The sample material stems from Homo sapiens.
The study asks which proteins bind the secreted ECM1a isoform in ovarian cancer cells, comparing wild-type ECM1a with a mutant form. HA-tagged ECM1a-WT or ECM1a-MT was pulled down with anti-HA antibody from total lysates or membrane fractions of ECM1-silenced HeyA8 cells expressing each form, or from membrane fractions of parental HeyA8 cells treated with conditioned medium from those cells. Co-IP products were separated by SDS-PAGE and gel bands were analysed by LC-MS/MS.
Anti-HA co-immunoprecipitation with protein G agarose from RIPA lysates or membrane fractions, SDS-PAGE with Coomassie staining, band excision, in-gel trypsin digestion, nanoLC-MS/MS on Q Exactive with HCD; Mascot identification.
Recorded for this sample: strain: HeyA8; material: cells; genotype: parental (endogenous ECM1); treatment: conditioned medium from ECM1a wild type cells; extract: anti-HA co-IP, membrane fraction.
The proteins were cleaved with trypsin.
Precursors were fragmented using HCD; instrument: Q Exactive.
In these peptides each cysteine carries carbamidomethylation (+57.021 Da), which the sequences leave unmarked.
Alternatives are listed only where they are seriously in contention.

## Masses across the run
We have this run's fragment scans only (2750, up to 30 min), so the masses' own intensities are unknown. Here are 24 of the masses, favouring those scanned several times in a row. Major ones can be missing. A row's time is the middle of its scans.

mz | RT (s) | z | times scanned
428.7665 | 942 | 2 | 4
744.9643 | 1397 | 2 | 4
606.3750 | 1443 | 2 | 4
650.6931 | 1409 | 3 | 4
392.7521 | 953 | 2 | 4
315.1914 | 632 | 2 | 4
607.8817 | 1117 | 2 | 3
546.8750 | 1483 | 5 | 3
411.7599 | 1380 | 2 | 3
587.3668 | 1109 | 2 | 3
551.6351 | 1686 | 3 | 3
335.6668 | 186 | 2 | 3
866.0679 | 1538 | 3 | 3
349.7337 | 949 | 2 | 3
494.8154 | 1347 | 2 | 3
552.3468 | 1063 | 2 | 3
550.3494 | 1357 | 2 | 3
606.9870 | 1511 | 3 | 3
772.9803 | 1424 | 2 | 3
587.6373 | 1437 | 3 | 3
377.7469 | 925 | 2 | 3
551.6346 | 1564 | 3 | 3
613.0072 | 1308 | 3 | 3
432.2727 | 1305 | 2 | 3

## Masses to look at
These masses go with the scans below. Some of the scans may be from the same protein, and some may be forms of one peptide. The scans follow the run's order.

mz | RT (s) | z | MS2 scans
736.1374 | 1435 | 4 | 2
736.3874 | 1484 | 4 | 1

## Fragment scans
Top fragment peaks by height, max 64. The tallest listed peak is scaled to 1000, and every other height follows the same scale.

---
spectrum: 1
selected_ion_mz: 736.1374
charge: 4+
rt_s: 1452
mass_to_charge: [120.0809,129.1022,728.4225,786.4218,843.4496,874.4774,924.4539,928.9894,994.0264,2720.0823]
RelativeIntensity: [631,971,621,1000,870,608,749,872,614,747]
Shortlist: {"IKEETEIIEGEVVEIQIDRPATGTGSK": "60%"}
From: RuvB-like 2 (RUVBL2, Q9Y230), if the peptide is right
Marked peaks:
874.48  y9
786.42  y15^2
928.99  y18^2
843.45  b7
129.10  y1-H2O

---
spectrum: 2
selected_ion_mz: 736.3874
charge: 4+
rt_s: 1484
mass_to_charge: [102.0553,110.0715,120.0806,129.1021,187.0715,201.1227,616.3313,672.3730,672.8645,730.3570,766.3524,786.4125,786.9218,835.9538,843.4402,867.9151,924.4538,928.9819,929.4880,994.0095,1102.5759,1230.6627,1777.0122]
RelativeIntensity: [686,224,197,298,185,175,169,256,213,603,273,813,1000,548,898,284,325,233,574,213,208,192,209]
Shortlist: {"IKEETEIIEGEVVEIQ[Deamidated]IDRPATGTGSK": "80%"}
From: RuvB-like 2 (RUVBL2, Q9Y230), if the peptide is right
Marked peaks:
672.86  y13^2
786.92  y15^2
929.49  y18^2
994.01  y19^2
129.10  y1-H2O
187.07  int(EG)
102.06  E immonium

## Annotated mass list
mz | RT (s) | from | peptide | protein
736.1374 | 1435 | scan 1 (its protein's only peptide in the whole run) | IKEETEIIEGEVVEIQIDRPATGTGSK (uncertain) | RUVBL2, if the peptide is right (rests on one peptide)
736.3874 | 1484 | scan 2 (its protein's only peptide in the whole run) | IKEETEIIEGEVVEIQ[Deamidated]IDRPATGTGSK (uncertain) | RUVBL2, if the peptide is right (rests on one peptide)